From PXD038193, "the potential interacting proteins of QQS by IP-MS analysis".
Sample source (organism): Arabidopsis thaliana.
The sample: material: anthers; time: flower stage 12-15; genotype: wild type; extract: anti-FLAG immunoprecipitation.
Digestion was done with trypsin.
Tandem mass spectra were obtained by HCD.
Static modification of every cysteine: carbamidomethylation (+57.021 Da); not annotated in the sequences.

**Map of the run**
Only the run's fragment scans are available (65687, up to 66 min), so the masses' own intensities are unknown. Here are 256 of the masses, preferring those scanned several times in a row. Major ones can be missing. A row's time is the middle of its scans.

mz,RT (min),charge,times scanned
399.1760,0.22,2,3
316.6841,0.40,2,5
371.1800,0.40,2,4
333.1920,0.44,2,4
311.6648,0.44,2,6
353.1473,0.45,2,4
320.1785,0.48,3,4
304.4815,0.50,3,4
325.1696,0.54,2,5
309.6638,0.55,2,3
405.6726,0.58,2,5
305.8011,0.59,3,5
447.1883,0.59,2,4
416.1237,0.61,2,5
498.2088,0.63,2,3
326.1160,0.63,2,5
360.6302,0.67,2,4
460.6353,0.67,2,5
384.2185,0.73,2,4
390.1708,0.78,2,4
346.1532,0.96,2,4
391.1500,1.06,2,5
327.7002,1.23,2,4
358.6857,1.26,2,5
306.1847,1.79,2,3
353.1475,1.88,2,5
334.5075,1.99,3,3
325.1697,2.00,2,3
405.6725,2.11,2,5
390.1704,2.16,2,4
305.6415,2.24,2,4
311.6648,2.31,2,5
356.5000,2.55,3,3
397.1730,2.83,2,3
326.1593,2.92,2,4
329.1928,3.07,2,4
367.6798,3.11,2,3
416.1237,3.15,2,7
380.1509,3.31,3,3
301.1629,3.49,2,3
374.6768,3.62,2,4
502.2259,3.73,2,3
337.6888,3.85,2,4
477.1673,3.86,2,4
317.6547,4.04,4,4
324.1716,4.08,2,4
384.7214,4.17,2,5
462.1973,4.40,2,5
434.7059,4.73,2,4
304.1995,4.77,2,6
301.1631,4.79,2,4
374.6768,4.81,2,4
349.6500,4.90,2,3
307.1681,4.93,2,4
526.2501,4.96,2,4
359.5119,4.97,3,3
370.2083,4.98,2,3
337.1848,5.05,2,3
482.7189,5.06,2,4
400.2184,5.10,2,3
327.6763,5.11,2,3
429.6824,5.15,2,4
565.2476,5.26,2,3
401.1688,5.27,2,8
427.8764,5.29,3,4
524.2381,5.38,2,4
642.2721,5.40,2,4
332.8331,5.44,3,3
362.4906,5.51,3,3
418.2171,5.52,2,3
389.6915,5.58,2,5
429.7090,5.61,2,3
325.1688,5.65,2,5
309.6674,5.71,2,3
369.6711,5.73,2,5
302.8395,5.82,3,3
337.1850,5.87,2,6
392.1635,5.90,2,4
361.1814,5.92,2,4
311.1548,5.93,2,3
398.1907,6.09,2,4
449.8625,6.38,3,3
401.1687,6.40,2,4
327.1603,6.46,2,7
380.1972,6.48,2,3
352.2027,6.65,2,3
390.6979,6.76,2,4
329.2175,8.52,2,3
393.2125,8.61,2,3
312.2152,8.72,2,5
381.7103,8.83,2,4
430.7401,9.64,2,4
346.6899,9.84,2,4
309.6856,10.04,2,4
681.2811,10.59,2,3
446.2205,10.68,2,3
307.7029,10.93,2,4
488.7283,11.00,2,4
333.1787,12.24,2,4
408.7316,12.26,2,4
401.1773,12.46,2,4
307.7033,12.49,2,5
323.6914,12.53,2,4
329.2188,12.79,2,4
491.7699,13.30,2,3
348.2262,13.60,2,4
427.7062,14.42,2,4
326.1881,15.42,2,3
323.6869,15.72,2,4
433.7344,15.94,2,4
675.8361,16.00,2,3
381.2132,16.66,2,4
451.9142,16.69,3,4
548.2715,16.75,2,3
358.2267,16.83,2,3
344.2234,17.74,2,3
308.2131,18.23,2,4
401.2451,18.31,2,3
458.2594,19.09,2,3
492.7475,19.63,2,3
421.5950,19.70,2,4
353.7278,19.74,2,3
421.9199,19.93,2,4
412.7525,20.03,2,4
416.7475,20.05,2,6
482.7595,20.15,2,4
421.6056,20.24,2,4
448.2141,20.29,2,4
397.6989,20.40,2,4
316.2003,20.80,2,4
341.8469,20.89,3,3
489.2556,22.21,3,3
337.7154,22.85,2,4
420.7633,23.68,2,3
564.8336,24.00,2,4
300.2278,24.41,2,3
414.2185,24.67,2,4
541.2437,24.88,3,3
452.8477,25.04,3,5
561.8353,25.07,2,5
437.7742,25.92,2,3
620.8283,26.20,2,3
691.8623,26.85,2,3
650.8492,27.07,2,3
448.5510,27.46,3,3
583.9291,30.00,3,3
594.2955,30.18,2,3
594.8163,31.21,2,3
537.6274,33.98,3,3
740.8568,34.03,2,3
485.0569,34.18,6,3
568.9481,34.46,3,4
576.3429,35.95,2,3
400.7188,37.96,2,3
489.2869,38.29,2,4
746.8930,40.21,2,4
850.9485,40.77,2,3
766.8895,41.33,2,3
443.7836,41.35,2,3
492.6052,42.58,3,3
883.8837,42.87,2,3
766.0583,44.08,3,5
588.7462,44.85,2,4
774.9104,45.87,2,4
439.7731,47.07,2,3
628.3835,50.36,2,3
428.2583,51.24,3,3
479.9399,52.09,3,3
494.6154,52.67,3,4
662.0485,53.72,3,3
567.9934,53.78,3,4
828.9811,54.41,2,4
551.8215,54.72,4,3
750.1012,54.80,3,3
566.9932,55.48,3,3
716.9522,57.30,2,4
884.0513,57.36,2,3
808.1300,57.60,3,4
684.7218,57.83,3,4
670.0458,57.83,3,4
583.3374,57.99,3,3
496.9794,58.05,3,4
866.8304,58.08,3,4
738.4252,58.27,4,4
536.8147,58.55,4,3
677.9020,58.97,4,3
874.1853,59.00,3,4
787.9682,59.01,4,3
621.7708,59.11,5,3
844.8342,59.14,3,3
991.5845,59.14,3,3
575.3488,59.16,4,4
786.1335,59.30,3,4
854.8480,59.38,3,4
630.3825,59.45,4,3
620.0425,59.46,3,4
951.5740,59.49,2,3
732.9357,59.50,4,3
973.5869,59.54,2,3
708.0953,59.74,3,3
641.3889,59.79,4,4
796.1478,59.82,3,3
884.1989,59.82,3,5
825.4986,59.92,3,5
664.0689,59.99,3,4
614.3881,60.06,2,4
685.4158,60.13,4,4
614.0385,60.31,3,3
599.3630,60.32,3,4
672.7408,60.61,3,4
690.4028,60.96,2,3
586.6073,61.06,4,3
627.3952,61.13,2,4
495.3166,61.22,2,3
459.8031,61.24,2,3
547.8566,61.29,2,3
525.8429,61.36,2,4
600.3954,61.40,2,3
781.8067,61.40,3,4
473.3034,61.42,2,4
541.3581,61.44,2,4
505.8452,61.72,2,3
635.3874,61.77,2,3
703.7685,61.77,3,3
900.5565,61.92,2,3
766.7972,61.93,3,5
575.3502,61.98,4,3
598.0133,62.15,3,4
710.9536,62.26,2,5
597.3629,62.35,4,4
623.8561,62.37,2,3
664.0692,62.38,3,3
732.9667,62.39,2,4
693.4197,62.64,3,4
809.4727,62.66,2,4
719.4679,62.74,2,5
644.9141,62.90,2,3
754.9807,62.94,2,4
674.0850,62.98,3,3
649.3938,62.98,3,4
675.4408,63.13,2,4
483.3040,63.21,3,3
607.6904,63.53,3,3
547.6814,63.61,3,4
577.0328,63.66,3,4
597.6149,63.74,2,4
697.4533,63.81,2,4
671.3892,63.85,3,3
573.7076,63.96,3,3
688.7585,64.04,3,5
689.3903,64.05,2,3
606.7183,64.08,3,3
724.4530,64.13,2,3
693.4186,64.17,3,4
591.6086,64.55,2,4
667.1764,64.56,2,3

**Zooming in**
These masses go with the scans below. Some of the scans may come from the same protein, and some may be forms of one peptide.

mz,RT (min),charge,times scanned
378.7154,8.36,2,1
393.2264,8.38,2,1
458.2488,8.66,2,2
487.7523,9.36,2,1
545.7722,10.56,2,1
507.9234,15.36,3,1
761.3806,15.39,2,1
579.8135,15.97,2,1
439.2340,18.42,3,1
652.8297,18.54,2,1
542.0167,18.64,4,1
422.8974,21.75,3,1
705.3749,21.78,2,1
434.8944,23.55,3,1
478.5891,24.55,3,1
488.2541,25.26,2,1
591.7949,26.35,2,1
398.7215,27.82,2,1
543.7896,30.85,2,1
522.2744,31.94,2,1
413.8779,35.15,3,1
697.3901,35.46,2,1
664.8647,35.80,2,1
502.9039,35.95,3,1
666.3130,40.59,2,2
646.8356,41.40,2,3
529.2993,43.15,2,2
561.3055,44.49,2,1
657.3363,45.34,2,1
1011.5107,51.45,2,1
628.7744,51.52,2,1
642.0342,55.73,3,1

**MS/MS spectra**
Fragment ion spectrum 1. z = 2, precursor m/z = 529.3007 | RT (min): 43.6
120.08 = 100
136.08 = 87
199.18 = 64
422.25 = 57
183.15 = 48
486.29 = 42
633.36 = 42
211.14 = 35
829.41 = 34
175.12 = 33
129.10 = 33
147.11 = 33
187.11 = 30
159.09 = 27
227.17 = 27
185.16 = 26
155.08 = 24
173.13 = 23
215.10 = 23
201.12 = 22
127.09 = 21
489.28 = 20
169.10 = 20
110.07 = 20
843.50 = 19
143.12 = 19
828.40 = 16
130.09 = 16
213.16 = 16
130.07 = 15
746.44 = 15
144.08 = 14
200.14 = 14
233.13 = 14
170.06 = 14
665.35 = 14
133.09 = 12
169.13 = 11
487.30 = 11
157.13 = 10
Fragment annotation:
- F immonium, 120.08
- y1-H2O, 129.10
- y1-NH3, 130.09
- y1, 147.11
- a2, 187.11
- b2, 215.10
- y7^2, 422.25
- y4, 486.29
- y5, 633.36
- y6, 746.44
- y7, 843.50
Best match: VDPLFPLEK
Certainty: near certain
From: Alcohol dehydrogenase-like 4 (At1g64710, Q8VZ49)

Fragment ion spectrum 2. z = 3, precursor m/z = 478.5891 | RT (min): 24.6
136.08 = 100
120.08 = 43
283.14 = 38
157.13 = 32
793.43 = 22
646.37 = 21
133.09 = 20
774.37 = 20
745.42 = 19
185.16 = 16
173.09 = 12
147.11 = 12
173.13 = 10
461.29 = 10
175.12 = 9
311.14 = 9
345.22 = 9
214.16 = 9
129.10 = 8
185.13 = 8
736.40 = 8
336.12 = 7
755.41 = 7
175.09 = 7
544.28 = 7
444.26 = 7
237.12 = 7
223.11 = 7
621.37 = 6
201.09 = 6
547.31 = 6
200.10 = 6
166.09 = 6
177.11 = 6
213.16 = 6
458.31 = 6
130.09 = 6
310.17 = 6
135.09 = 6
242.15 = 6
Fragment annotation:
- F immonium, 120.08
- y1-H2O, 129.10
- y1-NH3, 130.09
- Y immonium, 136.08
- y1, 147.11
- y2, 310.17
Best match: RPHLTVFGTDYK
Certainty: toss-up
From: UDP-glucose 4-epimerase 2 (UGE2, Q9T0A7), if the peptide is right

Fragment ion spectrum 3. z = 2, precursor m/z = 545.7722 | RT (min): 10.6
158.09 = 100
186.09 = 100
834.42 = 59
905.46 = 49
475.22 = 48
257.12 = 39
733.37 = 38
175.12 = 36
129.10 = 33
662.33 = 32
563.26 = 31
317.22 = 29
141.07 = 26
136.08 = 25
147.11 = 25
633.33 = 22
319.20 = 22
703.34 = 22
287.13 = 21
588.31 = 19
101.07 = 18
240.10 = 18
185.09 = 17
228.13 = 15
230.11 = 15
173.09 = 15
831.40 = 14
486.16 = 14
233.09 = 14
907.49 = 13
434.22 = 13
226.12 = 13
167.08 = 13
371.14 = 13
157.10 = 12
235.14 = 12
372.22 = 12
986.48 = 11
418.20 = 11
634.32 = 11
Fragment annotation:
- y1-H2O, 129.10
- y1, 147.11
- a2, 158.09
- int(AT), 173.09
- b2, 186.09
- b3-NH3, 240.10
- b3, 257.12
- y3, 319.20
- y4, 434.22
- y5, 563.26
- y6, 662.33
- y7, 733.37
- y8, 834.42
- y9, 905.46
Best match: NAATAVEDTAK
Certainty: near certain
From: Exopolygalacturonase clone GBGA483 (At3g07850, P49063)
Apparently also in the isolation window: EMQDLGGGER, 2+, precursor 546.24. Ions: y1 175.12, y4 418.20, y5 475.22, y6 588.31, y7 703.34, y8 831.40

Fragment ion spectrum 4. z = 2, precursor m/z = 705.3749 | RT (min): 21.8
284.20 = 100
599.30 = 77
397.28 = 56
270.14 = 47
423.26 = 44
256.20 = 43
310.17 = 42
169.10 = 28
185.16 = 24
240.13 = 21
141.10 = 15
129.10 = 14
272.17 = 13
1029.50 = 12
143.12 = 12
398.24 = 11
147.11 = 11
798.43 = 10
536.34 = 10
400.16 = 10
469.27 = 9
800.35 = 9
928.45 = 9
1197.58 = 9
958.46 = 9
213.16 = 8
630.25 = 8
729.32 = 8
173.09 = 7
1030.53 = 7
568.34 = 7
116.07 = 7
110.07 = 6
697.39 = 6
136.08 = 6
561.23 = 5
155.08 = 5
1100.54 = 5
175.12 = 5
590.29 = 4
Fragment annotation:
- y1, 116.07
- y2-H2O, 155.08
- y2, 173.09
- a2, 185.16
- b2, 213.16
- int(PAA), 240.13
- y3, 270.14
- y4, 398.24
- int(PAAC), 400.16
- y5, 469.27
- y6, 568.34
- y12-H2O^2, 590.29
- y12^2, 599.30
- int(PAACTE), 630.25
- y7, 697.39
- y8, 798.43
- y9, 958.46
- y10, 1029.50
- y11, 1100.54
- y12, 1197.58
Best match: LVPAACTEVAKPGP
Certainty: near certain
From: Exopolygalacturonase clone GBGA483 (At3g07850, P49063)

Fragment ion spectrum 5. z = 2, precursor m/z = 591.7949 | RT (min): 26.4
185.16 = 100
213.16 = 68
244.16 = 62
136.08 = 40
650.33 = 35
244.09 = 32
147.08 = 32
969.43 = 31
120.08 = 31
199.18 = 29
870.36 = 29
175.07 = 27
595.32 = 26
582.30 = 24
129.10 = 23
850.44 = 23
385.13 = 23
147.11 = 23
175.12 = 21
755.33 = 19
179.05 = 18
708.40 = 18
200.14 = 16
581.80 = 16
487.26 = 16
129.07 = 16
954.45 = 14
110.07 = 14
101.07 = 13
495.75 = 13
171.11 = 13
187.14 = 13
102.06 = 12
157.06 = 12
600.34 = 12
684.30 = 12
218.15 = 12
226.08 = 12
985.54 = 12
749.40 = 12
Fragment annotation:
- y1-H2O, 129.10
- Y immonium, 136.08
- a2, 147.08
- y1, 147.11
- b2-H2O, 157.06
- b2, 175.07
- b3-H2O, 244.09
- y2, 244.16
- y4, 487.26
- y9-H2O^2, 495.75
- y5, 650.33
- y6, 749.40
- y7, 850.44
Best match: SSSATVYGWPK
Certainty: near certain
From: UDP-glucose 4-epimerase 2 (UGE2, Q9T0A7) (or a close relative)

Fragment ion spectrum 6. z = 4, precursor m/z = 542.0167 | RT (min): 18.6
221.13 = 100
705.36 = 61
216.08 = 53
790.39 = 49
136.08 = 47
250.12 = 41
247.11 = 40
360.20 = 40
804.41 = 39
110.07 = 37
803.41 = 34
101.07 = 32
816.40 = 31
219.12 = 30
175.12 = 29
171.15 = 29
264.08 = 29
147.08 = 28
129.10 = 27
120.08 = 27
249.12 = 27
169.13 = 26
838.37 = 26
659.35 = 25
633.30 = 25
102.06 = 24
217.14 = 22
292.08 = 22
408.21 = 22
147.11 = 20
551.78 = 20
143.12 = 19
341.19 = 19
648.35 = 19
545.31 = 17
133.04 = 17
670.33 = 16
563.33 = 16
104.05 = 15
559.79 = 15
Fragment annotation:
- E immonium, 102.06
- M immonium, 104.05
- H immonium, 110.07
- y1-H2O, 129.10
- Y immonium, 136.08
- y1, 147.11
- y3, 341.19
- b10^2, 559.79
- b5, 563.33
- y5, 633.30
- y7, 803.41
Best match: KPSLHPVMNNDEGLYEHGK
Certainty: very likely
From: hypothetical protein (AT9943_LOCUS9940, A0A7G2EF54)

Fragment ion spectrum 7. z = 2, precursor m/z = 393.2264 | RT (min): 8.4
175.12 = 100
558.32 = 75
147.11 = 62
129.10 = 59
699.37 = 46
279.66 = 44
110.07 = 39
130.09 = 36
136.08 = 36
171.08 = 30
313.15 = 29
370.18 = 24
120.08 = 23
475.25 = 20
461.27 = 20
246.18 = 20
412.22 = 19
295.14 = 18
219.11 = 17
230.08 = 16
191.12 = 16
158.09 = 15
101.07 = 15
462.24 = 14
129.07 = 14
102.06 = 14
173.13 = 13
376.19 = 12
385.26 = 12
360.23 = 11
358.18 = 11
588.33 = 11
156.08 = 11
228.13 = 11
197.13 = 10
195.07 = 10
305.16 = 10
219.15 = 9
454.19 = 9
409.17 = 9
Fragment annotation:
- a2, 101.07
- b2, 129.07
- y1-H2O, 129.10
- y1-NH3, 130.09
- y1, 147.11
- b3, 228.13
- y2, 246.18
- y5^2, 279.66
- int(PSQ-H2O), 295.14
- int(PSQ), 313.15
- b5, 412.22
- y4, 461.27
- y5, 558.32
Best match: AGVPSQVK
Certainty: very likely
From: Exopolygalacturonase clone GBGA483 (At3g07850, P49063)

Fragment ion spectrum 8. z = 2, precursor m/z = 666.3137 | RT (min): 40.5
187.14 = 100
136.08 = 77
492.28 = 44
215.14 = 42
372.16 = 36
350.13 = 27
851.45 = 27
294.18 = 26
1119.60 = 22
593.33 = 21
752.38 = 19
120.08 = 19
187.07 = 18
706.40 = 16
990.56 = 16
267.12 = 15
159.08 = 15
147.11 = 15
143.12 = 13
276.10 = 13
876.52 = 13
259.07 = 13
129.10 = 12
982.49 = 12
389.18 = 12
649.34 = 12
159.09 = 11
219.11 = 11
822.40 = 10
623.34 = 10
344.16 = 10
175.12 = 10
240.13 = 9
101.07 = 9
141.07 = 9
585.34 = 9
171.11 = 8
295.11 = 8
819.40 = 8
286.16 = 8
Fragment annotation:
- F immonium, 120.08
- y1-H2O, 129.10
- Y immonium, 136.08
- y1, 147.11
- a2, 159.08
- b2, 187.07
- y2, 294.18
- b3, 350.13
- y5, 623.34
- y6, 752.38
- y7, 851.45
- y8, 982.49
Best match: GEYMVESLEFK
Certainty: near certain
From: Exopolygalacturonase clone GBGA483 (At3g07850, P49063)

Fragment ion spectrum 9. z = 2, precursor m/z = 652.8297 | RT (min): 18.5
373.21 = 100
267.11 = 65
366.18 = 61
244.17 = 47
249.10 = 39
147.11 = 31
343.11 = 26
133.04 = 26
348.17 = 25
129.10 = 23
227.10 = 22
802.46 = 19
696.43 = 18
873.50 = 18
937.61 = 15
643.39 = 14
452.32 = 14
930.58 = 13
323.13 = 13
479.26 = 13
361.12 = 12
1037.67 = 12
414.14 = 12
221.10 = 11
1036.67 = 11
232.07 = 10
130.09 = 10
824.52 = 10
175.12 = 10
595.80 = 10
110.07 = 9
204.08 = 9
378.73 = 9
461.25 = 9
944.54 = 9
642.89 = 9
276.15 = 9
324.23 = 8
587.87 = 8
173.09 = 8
Fragment annotation:
- y1-H2O, 129.10
- y1-NH3, 130.09
- C(cam) immonium, 133.04
- y1, 147.11
- a2, 173.09
- y2, 244.17
- b3-H2O, 343.11
- b3, 361.12
- b4-H2O, 414.14
- y8, 802.46
- y9, 873.50
- y10, 944.54
Best match: EACAAGSTITVPK
Certainty: very likely
From: Exopolygalacturonase clone GBGA483 (At3g07850, P49063)
Apparently also in the isolation window: EHVIKPIIPEK, 2+, precursor 651.89. Ions: b2 267.11, y2 276.15, b3 366.18, y3 373.21, b4 479.26, y6 696.43, y7 824.52, b8 930.58, y8 937.61, y9 1036.67

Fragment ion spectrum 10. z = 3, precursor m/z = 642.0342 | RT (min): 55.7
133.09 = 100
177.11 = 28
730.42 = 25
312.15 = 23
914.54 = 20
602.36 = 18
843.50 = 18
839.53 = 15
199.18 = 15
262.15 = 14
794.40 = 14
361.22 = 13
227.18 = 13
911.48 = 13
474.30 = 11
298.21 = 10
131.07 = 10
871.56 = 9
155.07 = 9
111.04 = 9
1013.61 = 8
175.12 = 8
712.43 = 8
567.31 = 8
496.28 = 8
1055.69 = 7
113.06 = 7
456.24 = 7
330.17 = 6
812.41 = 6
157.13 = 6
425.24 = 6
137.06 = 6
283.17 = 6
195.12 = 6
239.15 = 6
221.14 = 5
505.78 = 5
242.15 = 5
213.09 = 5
Fragment annotation:
- y1, 175.12
- b2, 213.09
- int(LQ), 242.15
- y2, 262.15
- b3, 312.15
- y3, 361.22
- b4, 425.24
- y4, 474.30
- b5, 496.28
- b6, 567.31
- y5, 602.36
- y6, 730.42
- b9-H2O, 794.40
- b9, 812.41
- y7, 843.50
- b10, 911.48
- y8, 914.54
- y9, 1013.61
Best match: DPVLAASSAVVALQQIVSR
Certainty: near certain
From: hypothetical protein (AT9943_LOCUS9940, A0A7G2EF54)

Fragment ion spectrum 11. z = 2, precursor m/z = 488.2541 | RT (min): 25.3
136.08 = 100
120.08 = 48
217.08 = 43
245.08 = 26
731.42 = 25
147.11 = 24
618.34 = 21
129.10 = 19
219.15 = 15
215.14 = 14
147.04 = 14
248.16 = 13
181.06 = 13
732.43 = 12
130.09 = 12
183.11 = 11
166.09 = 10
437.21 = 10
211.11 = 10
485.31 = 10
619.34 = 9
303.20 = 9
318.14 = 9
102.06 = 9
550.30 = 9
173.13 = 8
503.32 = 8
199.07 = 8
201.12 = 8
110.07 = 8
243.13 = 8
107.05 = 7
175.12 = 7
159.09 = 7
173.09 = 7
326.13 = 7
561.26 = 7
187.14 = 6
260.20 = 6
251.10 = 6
Fragment annotation:
- E immonium, 102.06
- y1-H2O, 129.10
- y1-NH3, 130.09
- y1, 147.11
- a2, 217.08
- b2, 245.08
- y3, 303.20
- y5-H2O, 485.31
- y5, 503.32
- y6, 618.34
Best match: DELDSLGVK
Certainty: near certain
From: hypothetical protein (AT9943_LOCUS9940, A0A7G2EF54)

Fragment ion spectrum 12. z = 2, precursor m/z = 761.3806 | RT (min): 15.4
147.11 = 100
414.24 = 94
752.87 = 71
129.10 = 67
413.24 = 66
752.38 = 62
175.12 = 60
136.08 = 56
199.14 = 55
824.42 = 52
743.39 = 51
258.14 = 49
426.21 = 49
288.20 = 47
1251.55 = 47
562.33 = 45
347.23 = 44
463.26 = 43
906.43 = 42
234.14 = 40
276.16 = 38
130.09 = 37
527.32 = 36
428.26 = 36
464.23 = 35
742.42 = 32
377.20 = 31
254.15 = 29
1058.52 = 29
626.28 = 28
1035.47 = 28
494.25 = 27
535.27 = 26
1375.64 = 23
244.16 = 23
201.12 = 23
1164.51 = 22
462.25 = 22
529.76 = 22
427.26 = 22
Fragment annotation:
- y1-H2O, 129.10
- y1-NH3, 130.09
- Y immonium, 136.08
- y1, 147.11
- int(VV), 199.14
- y2-H2O, 258.14
- y2, 276.16
- y3, 377.20
- b4, 426.21
- y4, 464.23
- b9^2, 494.25
- b10^2, 529.76
- y5, 535.27
- b6, 626.28
- prec-H2O^2, 752.38
- prec-NH3^2, 752.87
- b8, 824.42
- b10, 1058.52
- b13, 1375.64
Best match: RPGDAEVVYASTEK
Certainty: near certain
From: UDP-glucose 4-epimerase 2 (UGE2, Q9T0A7)
Apparently also in the isolation window: ASISEEGSDSHYLK, 2+, precursor 761.85. Ions: y8 906.43, y9 1035.47, y10 1164.51, y11 1251.55

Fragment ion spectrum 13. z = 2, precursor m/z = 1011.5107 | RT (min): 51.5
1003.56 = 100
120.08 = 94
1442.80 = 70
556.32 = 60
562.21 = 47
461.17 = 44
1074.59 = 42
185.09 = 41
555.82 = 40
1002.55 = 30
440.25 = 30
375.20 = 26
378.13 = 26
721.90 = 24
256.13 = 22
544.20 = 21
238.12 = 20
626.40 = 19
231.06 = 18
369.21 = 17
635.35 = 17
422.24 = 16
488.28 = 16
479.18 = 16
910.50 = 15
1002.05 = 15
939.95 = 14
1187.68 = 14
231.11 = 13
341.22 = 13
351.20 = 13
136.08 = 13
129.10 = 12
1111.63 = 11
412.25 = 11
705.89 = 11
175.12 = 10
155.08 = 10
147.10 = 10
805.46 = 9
Fragment annotation:
- F immonium, 120.08
- y1-H2O, 129.10
- int(PG), 155.08
- b2, 231.06
- int(TPG-H2O), 238.12
- int(TPG), 256.13
- int(PGTL), 369.21
- y4, 375.20
- b3, 378.13
- int(PGTLA), 440.25
- b4-H2O, 461.17
- b4, 479.18
- y5, 488.28
- b5-H2O, 562.21
- y6, 635.35
- y15^2, 721.90
- y8, 805.46
- y10, 1003.56
- y11, 1074.59
- y12, 1187.68
- y15, 1442.80
Best match: DDFTTPGTLAPTGLFLGGNK
Certainty: near certain
From: Profilin-3 (PRF3, Q9FE63)

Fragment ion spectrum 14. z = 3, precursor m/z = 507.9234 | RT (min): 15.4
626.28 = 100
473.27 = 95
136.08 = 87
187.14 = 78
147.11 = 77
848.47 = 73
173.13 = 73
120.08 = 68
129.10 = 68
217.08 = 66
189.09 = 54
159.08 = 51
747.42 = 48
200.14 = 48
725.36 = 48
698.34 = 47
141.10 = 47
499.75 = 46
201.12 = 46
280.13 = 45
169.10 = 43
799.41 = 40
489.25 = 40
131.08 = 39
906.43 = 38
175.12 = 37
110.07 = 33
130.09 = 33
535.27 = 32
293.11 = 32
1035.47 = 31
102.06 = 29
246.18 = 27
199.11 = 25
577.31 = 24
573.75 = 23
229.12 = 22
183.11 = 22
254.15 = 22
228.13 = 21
The same neutral mass as scan 12, in a different charge state and at about the same time. The peaks in common include that scan's b6, y1 and y5.
Fragment annotation:
- E immonium, 102.06
- y1-H2O, 129.10
- y1-NH3, 130.09
- Y immonium, 136.08
- y1, 147.11
- y5, 535.27
- b6, 626.28
- y6, 698.34
- b7, 725.36
Best match: RPGDAEVVYASTEK
Certainty: very likely
From: UDP-glucose 4-epimerase 2 (UGE2, Q9T0A7)

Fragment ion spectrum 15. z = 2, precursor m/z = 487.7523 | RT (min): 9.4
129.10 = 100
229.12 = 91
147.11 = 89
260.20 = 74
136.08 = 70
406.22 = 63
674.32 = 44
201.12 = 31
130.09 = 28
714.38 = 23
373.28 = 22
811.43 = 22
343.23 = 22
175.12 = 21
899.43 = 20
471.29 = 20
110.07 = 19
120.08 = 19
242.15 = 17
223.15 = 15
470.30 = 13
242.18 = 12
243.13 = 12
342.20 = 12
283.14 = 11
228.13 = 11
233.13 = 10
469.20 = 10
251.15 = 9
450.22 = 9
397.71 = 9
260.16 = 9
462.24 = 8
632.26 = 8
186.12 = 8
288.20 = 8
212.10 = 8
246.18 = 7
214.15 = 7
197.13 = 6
Fragment annotation:
- y1-H2O, 129.10
- y1-NH3, 130.09
- Y immonium, 136.08
- y1, 147.11
- a2, 233.13
- y2, 246.18
- y3, 343.23
- y7-NH3^2, 397.71
- y7^2, 406.22
- int(PNEQ), 469.20
- y4, 471.29
- b5, 632.26
- y6, 714.38
- y7, 811.43
Best match: YPNEQPVK
Certainty: near certain
From: Exopolygalacturonase clone GBGA483 (At3g07850, P49063)

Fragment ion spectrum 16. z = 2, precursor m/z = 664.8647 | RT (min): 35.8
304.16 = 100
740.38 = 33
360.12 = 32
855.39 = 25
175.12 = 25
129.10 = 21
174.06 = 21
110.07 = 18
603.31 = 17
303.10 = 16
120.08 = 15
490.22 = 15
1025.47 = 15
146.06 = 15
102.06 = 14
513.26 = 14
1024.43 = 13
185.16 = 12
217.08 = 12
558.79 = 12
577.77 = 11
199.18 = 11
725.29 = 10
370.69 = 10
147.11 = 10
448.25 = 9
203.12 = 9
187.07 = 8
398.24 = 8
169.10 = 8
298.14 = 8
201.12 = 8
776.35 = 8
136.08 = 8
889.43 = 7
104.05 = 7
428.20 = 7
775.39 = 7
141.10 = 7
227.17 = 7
Fragment annotation:
- E immonium, 102.06
- y1-H2O, 129.10
- y1, 147.11
- a2, 185.16
- y11^2, 558.79
Best match: VIPAEVLVCGGSK
Certainty: toss-up
From: Glyoxal oxidase-related protein (At5g19580, F4K172), if the peptide is right

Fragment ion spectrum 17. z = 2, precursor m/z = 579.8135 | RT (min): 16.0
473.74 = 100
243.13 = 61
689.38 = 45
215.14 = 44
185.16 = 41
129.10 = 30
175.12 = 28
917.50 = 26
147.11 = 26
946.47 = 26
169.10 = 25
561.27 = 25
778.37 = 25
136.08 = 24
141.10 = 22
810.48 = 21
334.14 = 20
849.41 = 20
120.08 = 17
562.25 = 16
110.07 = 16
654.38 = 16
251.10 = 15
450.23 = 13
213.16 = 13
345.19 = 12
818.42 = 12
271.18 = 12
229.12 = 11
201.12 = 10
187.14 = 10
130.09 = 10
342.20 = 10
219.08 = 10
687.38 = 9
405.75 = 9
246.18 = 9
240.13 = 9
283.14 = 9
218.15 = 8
Against scan 4, this peptide measures about 251.12 Da lighter. The peaks in common include scan 4's b2. Moved by the same mass: scan 4's y4 to 147.11 (y1 here), y5 to 218.15 (y2 here), y10 to 778.37 (y7 here), y11 to 849.41 (y8 here), y12 to 946.47 (y9 here).
Fragment annotation:
- y1-H2O, 129.10
- y1-NH3, 130.09
- y1, 147.11
- a2, 185.16
- y2-NH3, 201.12
- b2, 213.16
- y2, 218.15
- int(PAA), 240.13
- y9^2, 473.74
- y7, 778.37
- y8, 849.41
- y9, 946.47
Best match: LVPAACTEVAK
Certainty: near certain
From: Exopolygalacturonase clone GBGA483 (At3g07850, P49063)

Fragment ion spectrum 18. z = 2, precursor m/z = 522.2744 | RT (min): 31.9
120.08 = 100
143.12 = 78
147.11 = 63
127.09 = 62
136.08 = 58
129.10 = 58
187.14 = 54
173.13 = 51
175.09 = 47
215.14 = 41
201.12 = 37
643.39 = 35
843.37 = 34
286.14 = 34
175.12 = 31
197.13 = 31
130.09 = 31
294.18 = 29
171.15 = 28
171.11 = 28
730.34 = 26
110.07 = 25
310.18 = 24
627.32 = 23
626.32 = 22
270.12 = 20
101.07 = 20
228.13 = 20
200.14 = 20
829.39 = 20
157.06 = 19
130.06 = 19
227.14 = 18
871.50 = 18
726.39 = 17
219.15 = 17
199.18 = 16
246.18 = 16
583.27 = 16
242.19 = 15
Fragment annotation:
- F immonium, 120.08
- y1-H2O, 129.10
- y1-NH3, 130.09
- Y immonium, 136.08
- y1, 147.11
- a2, 187.14
- b2-H2O, 197.13
- b2, 215.14
- y2, 310.18
- y5, 583.27
- y6, 730.34
Best match: LTVFGTDYK
Certainty: near certain
From: UDP-glucose 4-epimerase 2 (UGE2, Q9T0A7)

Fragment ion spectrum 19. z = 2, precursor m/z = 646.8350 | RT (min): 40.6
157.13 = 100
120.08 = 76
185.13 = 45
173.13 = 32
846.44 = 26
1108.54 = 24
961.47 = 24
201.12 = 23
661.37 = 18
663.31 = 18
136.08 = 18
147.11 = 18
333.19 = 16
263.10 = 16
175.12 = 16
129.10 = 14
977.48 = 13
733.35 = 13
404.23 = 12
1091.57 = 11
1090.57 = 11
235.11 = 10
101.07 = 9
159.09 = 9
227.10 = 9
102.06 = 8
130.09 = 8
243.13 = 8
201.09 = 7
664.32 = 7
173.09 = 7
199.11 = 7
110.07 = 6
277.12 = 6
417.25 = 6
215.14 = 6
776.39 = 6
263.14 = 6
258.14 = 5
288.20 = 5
Fragment annotation:
- Q immonium, 101.07
- F immonium, 120.08
- y1-H2O, 129.10
- y1-NH3, 130.09
- y1, 147.11
- a2, 157.13
- W immonium, 159.09
- int(SL-CO), 173.13
- b2, 185.13
- int(SL), 201.12
- int(FD-CO), 235.11
- int(GSL), 258.14
- int(FD), 263.10
- y2, 333.19
- y3, 404.23
- y6, 661.37
- y8, 846.44
- y9, 961.47
- y10, 1108.54
Best match: AIFDGQGSLAWK
Certainty: near certain
From: Exopolygalacturonase clone GBGA483 (At3g07850, P49063)

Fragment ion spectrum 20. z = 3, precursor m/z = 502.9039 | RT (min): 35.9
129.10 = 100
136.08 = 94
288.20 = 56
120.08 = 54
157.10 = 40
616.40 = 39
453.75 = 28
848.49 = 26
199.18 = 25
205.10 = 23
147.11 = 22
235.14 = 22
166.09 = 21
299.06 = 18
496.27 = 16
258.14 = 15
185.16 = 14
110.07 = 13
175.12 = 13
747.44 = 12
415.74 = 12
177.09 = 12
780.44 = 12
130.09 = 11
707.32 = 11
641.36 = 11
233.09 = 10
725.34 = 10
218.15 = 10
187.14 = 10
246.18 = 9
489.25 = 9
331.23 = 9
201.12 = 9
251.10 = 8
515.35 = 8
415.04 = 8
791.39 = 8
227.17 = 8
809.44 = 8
Fragment annotation:
- H immonium, 110.07
- y1-H2O, 129.10
- y1-NH3, 130.09
- Y immonium, 136.08
- y1, 147.11
- y2, 246.18
- b4-H2O^2, 251.10
- y4, 496.27
Best match: SMHYSEYLSYVK
Certainty: likely
From: Uncharacterized protein At2g38710 (At2g38710, Q9ZVJ2), if the peptide is right

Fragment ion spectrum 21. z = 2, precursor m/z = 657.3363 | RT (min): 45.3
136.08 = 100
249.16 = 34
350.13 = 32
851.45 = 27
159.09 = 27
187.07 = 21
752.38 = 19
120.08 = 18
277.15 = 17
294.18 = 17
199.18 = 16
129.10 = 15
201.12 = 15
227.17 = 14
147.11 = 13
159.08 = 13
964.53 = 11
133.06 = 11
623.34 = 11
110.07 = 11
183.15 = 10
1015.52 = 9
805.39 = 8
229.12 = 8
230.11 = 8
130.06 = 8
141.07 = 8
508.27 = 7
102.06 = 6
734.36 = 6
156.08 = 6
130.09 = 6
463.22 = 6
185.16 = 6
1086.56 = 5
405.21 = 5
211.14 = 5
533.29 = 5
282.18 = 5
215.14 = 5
Fragment annotation:
- E immonium, 102.06
- F immonium, 120.08
- y1-H2O, 129.10
- y1-NH3, 130.09
- Y immonium, 136.08
- y1, 147.11
- a2, 159.08
- b2, 187.07
- int(SL), 201.12
- int(VE), 229.12
- y2-NH3, 277.15
- y2, 294.18
- b3, 350.13
- y3-H2O, 405.21
- b4, 463.22
- y5, 623.34
- y6, 752.38
- y7, 851.45
- y8, 964.53
Best match: GEYLVESLEFK
Certainty: near certain
From: a variant or close relative of Exopolygalacturonase clone GBGA483 (At3g07850, P49063)

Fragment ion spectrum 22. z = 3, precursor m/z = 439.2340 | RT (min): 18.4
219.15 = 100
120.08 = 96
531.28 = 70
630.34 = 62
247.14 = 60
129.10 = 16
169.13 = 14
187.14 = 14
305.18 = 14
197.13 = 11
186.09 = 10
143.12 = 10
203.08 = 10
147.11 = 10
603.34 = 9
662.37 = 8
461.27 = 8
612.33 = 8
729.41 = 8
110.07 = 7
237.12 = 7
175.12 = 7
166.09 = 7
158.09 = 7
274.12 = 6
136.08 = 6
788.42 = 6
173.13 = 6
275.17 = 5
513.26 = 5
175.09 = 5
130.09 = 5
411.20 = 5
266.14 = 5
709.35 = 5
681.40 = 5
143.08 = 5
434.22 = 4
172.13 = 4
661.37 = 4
Fragment annotation:
- y1-H2O, 129.10
- y1-NH3, 130.09
- y1, 147.11
- a2, 158.09
- b2, 186.09
- y3, 275.17
- b5-H2O, 411.20
- y5, 461.27
- y7, 603.34
- y10, 788.42
Best match: NAATAVGGAAASVGAK
Certainty: very likely
From: Exopolygalacturonase clone GBGA483 (At3g07850, P49063)

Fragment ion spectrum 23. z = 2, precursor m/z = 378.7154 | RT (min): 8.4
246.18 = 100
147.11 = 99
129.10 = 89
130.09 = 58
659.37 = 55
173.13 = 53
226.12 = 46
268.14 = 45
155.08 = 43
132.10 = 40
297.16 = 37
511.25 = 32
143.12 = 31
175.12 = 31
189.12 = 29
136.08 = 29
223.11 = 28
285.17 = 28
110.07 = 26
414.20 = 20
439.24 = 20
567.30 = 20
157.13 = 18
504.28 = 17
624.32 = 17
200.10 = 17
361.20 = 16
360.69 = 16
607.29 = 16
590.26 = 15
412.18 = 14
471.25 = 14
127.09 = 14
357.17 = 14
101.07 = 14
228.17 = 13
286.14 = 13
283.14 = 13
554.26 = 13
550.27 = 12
Fragment annotation:
- a2, 127.09
- y1-H2O, 129.10
- y1-NH3, 130.09
- y1, 147.11
- b2, 155.08
- int(GAA), 200.10
- b3, 226.12
- y2-H2O, 228.17
- y2, 246.18
- int(AVD), 286.14
- b4, 297.16
- int(AAVD), 357.17
- b6, 511.25
- y7, 659.37
Best match: PGAAVDVK
Certainty: near certain
From: Exopolygalacturonase clone GBGA483 (At3g07850, P49063)

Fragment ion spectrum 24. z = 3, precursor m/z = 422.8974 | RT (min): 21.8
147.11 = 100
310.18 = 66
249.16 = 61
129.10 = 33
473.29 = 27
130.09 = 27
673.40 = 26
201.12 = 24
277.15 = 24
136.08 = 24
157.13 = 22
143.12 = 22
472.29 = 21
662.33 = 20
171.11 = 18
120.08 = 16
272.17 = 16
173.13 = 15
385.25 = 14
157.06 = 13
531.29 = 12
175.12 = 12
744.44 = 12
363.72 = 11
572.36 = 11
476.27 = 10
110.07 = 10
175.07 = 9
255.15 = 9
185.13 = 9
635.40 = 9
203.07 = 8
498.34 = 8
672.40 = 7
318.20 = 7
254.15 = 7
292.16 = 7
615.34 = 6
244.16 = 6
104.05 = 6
Fragment annotation:
- H immonium, 110.07
- a2, 175.07
- y1, 175.12
- b2, 203.07
- y2-NH3, 255.15
- y2, 272.17
- y5^2, 318.20
- y3, 385.25
- y8^2, 476.27
- y4, 498.34
- y5, 635.40
Best match: SDLSTQHILPR
Certainty: very likely
From: Nuclear pore complex protein NUP155 (NUP155, F4HXV6)

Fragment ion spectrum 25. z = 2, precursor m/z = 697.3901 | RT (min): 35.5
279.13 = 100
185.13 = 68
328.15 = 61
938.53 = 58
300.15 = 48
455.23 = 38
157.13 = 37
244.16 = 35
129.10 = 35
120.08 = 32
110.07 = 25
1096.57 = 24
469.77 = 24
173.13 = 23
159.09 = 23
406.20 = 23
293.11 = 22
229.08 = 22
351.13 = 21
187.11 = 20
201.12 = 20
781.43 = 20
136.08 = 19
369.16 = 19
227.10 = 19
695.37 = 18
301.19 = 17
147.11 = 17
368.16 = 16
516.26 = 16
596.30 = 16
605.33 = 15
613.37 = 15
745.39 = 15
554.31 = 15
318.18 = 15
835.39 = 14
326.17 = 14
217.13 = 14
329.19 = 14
Fragment annotation:
- H immonium, 110.07
- y1-H2O, 129.10
- y1, 147.11
- a2, 157.13
- b2, 185.13
- y2-NH3, 187.11
- y3, 318.18
- y4, 455.23
- y5, 554.31
- y11^2, 605.33
- y7, 781.43
- y10, 1096.57
Best match: IALSDINLVHNGK
Certainty: near certain
From: Exopolygalacturonase clone GBGA483 (At3g07850, P49063)

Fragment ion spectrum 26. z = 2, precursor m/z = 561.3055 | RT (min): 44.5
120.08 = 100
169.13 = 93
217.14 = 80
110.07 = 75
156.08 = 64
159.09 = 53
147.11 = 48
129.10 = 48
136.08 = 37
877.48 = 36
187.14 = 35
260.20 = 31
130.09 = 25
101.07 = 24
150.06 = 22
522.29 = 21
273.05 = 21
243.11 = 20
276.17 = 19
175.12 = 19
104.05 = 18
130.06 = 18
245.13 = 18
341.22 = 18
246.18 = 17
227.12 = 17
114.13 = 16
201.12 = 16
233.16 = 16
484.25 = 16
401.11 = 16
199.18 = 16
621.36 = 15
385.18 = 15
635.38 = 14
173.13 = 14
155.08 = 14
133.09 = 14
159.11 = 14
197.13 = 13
Fragment annotation:
- Q immonium, 101.07
- M immonium, 104.05
- F immonium, 120.08
- y1-H2O, 129.10
- y1-NH3, 130.09
- y1, 147.11
- a2, 217.14
- b2, 245.13
- y2, 260.20
- y4, 522.29
- y5, 635.38
- y7, 877.48
Best match: LMNQIFDLK
Certainty: near certain
From: ESCRT-related protein CHMP1B (CHMP1B, Q9SSM4)

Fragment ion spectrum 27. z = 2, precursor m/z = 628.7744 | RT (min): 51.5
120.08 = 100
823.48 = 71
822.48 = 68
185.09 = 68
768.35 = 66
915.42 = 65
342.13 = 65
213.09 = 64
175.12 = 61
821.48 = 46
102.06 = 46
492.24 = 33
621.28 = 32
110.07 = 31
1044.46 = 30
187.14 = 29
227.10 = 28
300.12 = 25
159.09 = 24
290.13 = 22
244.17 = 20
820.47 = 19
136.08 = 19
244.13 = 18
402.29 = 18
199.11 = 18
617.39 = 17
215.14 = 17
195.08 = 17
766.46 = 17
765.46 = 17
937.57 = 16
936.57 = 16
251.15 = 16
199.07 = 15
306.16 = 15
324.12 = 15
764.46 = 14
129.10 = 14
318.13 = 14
Fragment annotation:
- E immonium, 102.06
- F immonium, 120.08
- W immonium, 159.09
- y1, 175.12
- a2, 185.09
- b2-H2O, 195.08
- int(PE-CO), 199.11
- b2, 213.09
- int(PE), 227.10
- y2, 306.16
- b3-H2O, 324.12
- b3, 342.13
- y3, 492.24
- y4, 621.28
- y5, 768.35
- y6, 915.42
- y7, 1044.46
Best match: DPEFFEWMR
Certainty: near certain
From: hypothetical protein (AT9943_LOCUS9940, A0A7G2EF54)

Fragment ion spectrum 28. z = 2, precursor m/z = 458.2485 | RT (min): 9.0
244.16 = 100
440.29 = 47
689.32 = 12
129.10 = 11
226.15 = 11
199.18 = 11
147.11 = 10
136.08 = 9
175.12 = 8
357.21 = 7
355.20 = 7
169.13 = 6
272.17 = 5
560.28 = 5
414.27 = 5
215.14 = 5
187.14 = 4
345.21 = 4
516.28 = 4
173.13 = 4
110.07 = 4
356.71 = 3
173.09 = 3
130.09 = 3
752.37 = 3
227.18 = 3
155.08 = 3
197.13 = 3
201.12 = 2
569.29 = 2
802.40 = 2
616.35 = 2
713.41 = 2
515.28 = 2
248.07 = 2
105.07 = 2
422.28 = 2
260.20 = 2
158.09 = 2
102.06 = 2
Fragment annotation:
- E immonium, 102.06
- y1-NH3, 158.09
- y1, 175.12
- a2, 199.18
- b2, 227.18
- y2, 272.17
- y5, 560.28
- y6, 689.32
- y7, 802.40
Best match: LLESNSPR
Certainty: very likely
From: Nuclear pore complex protein NUP155 (NUP155, F4HXV6)

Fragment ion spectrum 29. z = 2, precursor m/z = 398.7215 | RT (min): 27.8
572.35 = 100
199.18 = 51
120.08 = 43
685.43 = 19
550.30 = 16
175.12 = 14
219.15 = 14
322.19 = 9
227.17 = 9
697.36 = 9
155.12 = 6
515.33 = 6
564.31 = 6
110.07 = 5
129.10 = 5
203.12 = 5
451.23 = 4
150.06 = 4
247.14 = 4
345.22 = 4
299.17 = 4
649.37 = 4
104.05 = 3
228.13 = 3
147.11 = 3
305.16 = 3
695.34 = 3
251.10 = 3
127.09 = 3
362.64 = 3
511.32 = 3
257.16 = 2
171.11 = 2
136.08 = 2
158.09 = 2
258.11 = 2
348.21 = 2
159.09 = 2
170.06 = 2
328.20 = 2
Fragment annotation: none
Best match: no confident match

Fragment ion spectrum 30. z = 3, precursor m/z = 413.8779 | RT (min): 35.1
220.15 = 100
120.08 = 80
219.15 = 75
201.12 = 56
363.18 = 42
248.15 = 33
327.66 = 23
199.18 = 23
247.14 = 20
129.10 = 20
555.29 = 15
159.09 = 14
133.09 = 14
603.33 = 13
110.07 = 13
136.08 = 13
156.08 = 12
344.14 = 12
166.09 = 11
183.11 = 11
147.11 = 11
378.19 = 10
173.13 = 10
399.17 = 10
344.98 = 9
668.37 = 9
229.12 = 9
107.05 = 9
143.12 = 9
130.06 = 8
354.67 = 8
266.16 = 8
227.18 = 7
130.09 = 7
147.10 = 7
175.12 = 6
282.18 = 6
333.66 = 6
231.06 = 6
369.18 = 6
Fragment annotation:
- H immonium, 110.07
- y1-H2O, 129.10
- y1-NH3, 130.09
- y1, 147.11
- a2, 201.12
- b2, 229.12
- b3, 344.14
- y5, 555.29
- y6, 668.37
Best match: DLDDLLAAHEK
Certainty: near certain
From: Gamma-tubulin complex component 3 (GCP3, Q9FG37)

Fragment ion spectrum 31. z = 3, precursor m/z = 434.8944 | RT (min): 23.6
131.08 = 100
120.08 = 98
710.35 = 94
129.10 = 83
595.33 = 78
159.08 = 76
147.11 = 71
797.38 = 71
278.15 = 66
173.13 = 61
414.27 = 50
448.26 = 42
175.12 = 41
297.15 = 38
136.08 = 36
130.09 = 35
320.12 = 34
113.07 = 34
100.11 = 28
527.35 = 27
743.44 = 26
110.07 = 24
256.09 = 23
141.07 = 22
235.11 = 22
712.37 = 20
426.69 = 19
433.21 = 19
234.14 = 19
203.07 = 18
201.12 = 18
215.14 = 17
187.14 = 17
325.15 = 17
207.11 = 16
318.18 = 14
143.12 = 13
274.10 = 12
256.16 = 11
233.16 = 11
Fragment annotation:
- H immonium, 110.07
- y1-H2O, 129.10
- y1-NH3, 130.09
- y1, 147.11
- a2, 173.13
- b2, 201.12
- y2, 234.14
Best match: LSTSAMHVLESK
Certainty: toss-up
From: Nuclear pore complex protein NUP155 (NUP155, F4HXV6), if the peptide is right
Apparently also in the isolation window: ASDFGLMK, 2+, precursor 434.72. Ions: b2 159.08, b3 274.10, y2 278.15, y4 448.26, y5 595.33, y6 710.35, y7 797.38

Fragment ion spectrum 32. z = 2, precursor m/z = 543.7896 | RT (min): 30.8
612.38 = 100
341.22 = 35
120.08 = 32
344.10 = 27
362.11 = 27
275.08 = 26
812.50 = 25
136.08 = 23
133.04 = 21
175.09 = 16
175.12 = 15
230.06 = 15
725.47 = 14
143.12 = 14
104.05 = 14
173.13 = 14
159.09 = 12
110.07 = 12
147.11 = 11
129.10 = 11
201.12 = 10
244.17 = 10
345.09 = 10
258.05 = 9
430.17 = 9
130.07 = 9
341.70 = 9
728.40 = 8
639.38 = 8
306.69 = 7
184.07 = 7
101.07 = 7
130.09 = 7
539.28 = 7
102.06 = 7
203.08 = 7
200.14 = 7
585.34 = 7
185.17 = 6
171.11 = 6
Fragment annotation:
- a1, 133.04
- int(SL-CO), 173.13
- y1, 175.12
- int(SL), 201.12
- b2-NH3, 258.05
- b2, 275.08
- y5^2, 306.69
- int(INI), 341.22
- b3-H2O, 344.10
- b3-NH3, 345.09
- b3, 362.11
- y5, 612.38
- y6, 725.47
- y7, 812.50
Best match: CNSLPINIR
Certainty: near certain
From: Exopolygalacturonase clone GBGA483 (At3g07850, P49063)

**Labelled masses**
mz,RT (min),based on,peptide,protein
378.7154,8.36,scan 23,PGAAVDVK,At3g07850
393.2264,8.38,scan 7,AGVPSQVK,At3g07850
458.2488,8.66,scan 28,LLESNSPR,NUP155
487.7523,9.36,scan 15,YPNEQPVK,At3g07850
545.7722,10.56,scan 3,NAATAVEDTAK,At3g07850
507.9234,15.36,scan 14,RPGDAEVVYASTEK,UGE2
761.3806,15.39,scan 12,RPGDAEVVYASTEK,UGE2
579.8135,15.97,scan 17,LVPAACTEVAK,At3g07850
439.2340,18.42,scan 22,NAATAVGGAAASVGAK,At3g07850
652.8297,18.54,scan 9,EACAAGSTITVPK,At3g07850
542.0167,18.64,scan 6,KPSLHPVMNNDEGLYEHGK,hypothetical protein (A0A7G2EF54)
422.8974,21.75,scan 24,SDLSTQHILPR,NUP155
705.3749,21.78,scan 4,LVPAACTEVAKPGP,At3g07850
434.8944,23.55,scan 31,LSTSAMHVLESK (uncertain),"NUP155, if the peptide is right"
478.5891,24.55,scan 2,RPHLTVFGTDYK (uncertain),"UGE2, if the peptide is right"
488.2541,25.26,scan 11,DELDSLGVK,hypothetical protein (A0A7G2EF54)
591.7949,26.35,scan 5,SSSATVYGWPK,UGE2 (or a close relative)
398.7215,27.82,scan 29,unlabelled,-
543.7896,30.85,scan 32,CNSLPINIR,At3g07850
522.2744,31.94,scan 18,LTVFGTDYK,UGE2
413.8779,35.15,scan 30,DLDDLLAAHEK,GCP3
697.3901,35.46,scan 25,IALSDINLVHNGK,At3g07850
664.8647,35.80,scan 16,VIPAEVLVCGGSK (uncertain),"Glyoxal oxidase-related protein (F4K172), if the peptide is right"
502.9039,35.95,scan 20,SMHYSEYLSYVK (uncertain),"At2g38710, if the peptide is right"
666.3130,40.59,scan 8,GEYMVESLEFK,At3g07850
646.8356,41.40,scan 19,AIFDGQGSLAWK,At3g07850
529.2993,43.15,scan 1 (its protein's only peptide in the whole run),VDPLFPLEK,At1g64710 (rests on one peptide)
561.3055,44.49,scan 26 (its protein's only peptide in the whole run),LMNQIFDLK,CHMP1B (rests on one peptide)
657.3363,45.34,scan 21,GEYLVESLEFK,a variant or close relative of At3g07850
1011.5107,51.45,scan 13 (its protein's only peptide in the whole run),DDFTTPGTLAPTGLFLGGNK,PRF3 (rests on one peptide)
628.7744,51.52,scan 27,DPEFFEWMR,hypothetical protein (A0A7G2EF54)
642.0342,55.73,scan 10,DPVLAASSAVVALQQIVSR,hypothetical protein (A0A7G2EF54)

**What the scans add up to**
- Scans 3, 4, 7, 8, 9, 15, 17, 19, 21, 22, 23, 25 and 32: 13 peptides of Exopolygalacturonase clone GBGA483 (At3g07850, P49063) or of its close relatives.
- Scans 5, 12, 14 and 18: 3 peptides of UDP-glucose 4-epimerase 2 (UGE2, Q9T0A7). These scans cover residues 127-137, 219-227 and 297-310 of its 350 residues. 1 of the peptides could also come from a close relative. Scan 2 may belong here too.
- Scans 6, 10, 11 and 27: 4 peptides of hypothetical protein (AT9943_LOCUS9940, A0A7G2EF54). These scans cover residues 45-53, 78-86, 199-217 and 289-307 of its 910 residues.
- Scans 24 and 28: 2 peptides of Nuclear pore complex protein NUP155 (NUP155, F4HXV6). These scans cover residues 522-532 and 558-565 of its 1464 residues. Scan 31 may belong here too.